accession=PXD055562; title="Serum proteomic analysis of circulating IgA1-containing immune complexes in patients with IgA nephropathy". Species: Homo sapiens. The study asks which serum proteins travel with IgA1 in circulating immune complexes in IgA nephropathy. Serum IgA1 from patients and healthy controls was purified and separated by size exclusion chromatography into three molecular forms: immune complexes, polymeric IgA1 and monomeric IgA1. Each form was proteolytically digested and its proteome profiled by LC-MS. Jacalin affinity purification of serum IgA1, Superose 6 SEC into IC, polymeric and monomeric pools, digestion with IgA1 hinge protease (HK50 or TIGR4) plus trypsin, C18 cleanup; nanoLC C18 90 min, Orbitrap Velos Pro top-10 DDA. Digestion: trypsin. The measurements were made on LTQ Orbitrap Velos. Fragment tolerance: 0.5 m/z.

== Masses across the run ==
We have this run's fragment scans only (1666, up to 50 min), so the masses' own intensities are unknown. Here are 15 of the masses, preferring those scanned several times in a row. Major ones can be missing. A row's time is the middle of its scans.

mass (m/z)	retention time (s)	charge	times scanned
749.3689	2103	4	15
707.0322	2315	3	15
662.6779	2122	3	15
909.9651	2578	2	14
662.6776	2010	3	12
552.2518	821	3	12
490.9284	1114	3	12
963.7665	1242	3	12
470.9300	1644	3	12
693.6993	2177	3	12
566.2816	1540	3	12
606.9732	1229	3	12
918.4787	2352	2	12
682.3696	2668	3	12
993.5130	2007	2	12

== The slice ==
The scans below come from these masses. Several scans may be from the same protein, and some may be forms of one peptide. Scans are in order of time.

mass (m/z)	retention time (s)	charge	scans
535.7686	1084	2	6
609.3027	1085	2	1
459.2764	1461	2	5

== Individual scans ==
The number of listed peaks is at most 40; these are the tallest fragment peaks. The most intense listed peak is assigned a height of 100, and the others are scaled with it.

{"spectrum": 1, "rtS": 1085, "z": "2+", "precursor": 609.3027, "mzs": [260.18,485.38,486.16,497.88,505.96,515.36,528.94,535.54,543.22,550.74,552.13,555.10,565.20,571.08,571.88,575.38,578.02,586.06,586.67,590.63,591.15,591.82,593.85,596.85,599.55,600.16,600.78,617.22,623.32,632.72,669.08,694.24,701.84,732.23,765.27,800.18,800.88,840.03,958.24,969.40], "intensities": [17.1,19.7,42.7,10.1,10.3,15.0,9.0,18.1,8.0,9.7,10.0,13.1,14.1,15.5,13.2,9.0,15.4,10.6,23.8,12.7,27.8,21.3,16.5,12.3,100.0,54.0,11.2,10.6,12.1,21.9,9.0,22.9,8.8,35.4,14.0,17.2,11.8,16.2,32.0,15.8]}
Rank 1: FTCTAAHPELK, near certain, 99%
Fragment assignments: 260.18: y_2, 486.16: y_4, 623.32: y_5, 694.24: y_6, 765.27: y_7, 969.40: y_9, 485.38: y_9²⁺, 732.23: b_7, 958.24: b_9, 600.16: precursor-H2O²⁺

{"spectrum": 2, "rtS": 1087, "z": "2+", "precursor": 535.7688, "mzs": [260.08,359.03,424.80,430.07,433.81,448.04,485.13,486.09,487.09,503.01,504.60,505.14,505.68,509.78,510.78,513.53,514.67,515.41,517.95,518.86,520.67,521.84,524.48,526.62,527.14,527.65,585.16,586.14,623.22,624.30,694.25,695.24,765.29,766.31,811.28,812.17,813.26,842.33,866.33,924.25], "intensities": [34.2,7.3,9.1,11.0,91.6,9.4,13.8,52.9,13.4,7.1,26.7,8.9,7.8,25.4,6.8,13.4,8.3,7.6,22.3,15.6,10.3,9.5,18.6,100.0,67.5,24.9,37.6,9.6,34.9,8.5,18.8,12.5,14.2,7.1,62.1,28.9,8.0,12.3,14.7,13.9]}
Compared with scan 1, this peptide measures about 147.07 Da lighter. Shared peaks include that scan's y_2, y_4, y_5, y_6, y_7 and y_9²⁺. Shifted by that mass: scan 1's b_7 to 585.16 (b_6 here), b_9 to 811.28 (b_8 here).
Rank 1: TCTAAHPELK, near certain, 99%
Fragment assignments: 260.08: y_2, 486.09: y_4, 623.22: y_5, 694.25: y_6, 765.29: y_7, 866.33: y_8, 433.81: y_8²⁺, 485.13: y_9²⁺, 448.04: b_5, 585.16: b_6, 811.28: b_8, 924.25: b_9, 424.80: y_8-H2O²⁺, 359.03: b_4-H2O, 430.07: b_5-H2O, 526.62: precursor-H2O²⁺, 487.09: y_4 M+1, 586.14: b_6 M+1, 624.30: y_5 M+1, 766.31: y_7 M+1, 812.17: b_8 M+1

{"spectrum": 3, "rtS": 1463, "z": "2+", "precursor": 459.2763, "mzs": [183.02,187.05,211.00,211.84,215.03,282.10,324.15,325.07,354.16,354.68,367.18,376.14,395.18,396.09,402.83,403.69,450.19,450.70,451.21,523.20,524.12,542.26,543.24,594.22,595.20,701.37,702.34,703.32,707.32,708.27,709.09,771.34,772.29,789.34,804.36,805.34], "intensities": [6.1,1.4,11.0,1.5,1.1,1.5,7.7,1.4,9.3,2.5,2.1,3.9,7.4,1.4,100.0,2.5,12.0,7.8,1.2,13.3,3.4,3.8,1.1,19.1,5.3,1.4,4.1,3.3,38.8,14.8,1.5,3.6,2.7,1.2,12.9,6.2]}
Rank 1: LPLAFTQK, near certain, 99%
Fragment assignments: 376.14: y_3, 523.20: y_4, 594.22: y_5, 707.32: y_6, 354.16: y_6²⁺, 804.36: y_7, 402.83: y_7²⁺, 211.00: b_2, 324.15: b_3, 395.18: b_4, 542.26: b_5, 771.34: b_7, 183.02: a_2, 367.18: a_4, 450.19: precursor-H2O²⁺, 396.09: b_4 M+1, 524.12: y_4 M+1, 543.24: b_5 M+1, 595.20: y_5 M+1, 708.27: y_6 M+1, 805.34: y_7 M+1

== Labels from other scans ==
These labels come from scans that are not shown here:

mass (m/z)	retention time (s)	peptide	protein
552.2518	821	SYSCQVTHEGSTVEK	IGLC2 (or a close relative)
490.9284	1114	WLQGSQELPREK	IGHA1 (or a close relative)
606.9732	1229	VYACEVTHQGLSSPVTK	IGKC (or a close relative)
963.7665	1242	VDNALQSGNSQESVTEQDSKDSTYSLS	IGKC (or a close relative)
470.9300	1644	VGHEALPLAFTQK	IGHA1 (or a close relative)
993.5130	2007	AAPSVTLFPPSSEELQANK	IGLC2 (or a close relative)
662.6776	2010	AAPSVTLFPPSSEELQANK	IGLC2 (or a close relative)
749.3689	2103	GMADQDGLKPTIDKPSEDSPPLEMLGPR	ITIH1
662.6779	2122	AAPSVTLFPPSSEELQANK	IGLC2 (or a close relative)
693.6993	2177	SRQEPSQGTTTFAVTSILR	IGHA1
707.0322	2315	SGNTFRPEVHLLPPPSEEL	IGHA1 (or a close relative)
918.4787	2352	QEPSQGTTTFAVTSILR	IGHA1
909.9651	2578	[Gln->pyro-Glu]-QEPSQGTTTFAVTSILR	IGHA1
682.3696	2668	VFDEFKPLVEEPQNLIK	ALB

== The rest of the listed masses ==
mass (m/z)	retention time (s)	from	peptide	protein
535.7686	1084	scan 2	TCTAAHPELK	IGHA2 (or a close relative)
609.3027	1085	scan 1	FTCTAAHPELK	IGHA2 (or a close relative)
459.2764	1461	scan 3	LPLAFTQK	IGHA1 (or a close relative)
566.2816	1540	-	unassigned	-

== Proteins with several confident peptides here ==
- Scans 1 and 2: 2 peptides of Immunoglobulin heavy constant alpha 2 (IGHA2, P01877). These scans cover residues 189-199 of its 391 residues. Each could also come from a close relative.